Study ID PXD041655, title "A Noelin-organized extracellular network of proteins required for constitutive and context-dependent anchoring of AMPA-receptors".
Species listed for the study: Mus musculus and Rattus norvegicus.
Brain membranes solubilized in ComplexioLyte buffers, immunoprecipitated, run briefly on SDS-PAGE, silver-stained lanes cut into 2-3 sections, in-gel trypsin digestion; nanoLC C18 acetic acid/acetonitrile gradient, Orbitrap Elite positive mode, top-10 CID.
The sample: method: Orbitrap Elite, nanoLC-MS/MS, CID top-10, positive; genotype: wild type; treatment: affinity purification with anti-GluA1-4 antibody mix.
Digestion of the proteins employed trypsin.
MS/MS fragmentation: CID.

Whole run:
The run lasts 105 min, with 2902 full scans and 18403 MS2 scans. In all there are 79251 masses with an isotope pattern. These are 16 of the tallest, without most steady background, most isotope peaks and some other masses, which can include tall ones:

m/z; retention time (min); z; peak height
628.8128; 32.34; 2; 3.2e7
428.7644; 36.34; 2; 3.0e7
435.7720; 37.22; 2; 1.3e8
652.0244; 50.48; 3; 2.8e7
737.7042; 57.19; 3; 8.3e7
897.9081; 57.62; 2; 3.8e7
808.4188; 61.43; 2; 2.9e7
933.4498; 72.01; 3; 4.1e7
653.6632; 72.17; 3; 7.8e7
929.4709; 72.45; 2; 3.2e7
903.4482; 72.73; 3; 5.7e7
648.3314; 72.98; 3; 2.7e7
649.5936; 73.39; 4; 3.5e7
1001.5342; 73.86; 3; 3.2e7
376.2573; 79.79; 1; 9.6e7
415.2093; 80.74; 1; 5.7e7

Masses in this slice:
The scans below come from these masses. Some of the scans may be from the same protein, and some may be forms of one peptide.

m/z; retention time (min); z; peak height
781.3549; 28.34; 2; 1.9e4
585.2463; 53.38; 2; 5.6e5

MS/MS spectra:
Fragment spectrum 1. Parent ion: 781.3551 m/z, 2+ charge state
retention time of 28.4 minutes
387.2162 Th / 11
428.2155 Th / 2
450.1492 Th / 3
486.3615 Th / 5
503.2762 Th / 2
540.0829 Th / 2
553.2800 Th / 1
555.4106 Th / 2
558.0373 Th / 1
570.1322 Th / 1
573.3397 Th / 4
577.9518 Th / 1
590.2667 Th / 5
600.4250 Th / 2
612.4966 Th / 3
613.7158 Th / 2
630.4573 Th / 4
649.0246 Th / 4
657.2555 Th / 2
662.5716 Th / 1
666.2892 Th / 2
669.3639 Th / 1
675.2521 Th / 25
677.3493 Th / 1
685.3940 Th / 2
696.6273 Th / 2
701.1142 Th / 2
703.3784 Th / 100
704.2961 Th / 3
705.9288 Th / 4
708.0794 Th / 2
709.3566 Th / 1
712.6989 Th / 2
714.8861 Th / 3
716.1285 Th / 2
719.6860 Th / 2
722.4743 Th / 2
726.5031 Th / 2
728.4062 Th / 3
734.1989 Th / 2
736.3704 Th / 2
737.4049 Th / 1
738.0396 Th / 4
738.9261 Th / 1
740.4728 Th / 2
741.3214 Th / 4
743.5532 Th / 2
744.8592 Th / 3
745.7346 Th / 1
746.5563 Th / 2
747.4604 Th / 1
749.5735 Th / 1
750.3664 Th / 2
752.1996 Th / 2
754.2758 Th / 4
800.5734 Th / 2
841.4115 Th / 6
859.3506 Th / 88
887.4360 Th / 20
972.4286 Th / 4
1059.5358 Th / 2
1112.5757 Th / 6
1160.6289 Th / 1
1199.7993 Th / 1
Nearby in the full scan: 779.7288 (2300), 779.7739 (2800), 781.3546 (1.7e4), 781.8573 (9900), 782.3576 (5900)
Fragment matches: y5 450.1492 | y7 675.2521 | y9 859.3506 | y10 972.4286 | b7 703.3784 | b11 1112.5757 | y7-H2O 657.2555
Proposed sequence: RGSTTSIPSPQSDGGD 80%; else other 20%

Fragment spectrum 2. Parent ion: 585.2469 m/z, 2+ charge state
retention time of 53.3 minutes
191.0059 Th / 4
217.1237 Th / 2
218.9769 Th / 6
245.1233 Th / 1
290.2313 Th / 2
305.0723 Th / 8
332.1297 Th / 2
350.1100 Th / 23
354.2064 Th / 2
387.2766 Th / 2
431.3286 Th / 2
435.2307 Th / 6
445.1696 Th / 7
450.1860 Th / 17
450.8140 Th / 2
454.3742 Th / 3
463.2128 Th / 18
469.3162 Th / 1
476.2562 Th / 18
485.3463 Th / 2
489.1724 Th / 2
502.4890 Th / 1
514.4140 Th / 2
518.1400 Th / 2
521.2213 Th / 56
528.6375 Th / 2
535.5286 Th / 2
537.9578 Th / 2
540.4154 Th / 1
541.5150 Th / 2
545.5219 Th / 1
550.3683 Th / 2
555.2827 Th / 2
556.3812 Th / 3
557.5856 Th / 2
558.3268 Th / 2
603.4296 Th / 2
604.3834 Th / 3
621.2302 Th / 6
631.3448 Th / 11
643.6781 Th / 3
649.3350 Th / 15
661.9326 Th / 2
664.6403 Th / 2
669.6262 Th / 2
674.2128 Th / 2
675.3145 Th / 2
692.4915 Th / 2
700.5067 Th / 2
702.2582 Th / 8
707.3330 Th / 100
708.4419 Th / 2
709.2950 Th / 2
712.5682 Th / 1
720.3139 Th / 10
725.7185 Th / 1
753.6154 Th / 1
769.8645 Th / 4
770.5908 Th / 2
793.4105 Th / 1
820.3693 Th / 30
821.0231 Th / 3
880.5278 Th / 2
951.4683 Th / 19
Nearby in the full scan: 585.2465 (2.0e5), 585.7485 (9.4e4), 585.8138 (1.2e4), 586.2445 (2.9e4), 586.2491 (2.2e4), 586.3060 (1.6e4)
Fragment matches: y3 450.1860 | y4 521.2213 | y6 820.3693 | b3 350.1100 | b4 463.2128 | b6 720.3139
Proposed sequence: SMMLWAC[Carbamidomethyl]DR 98%

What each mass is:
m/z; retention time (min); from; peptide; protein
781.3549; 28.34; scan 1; RGSTTSIPSPQSDGGD (uncertain); Mb21d2, if the peptide is right
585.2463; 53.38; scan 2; SMMLWAC[Carbamidomethyl]DR; Mb21d2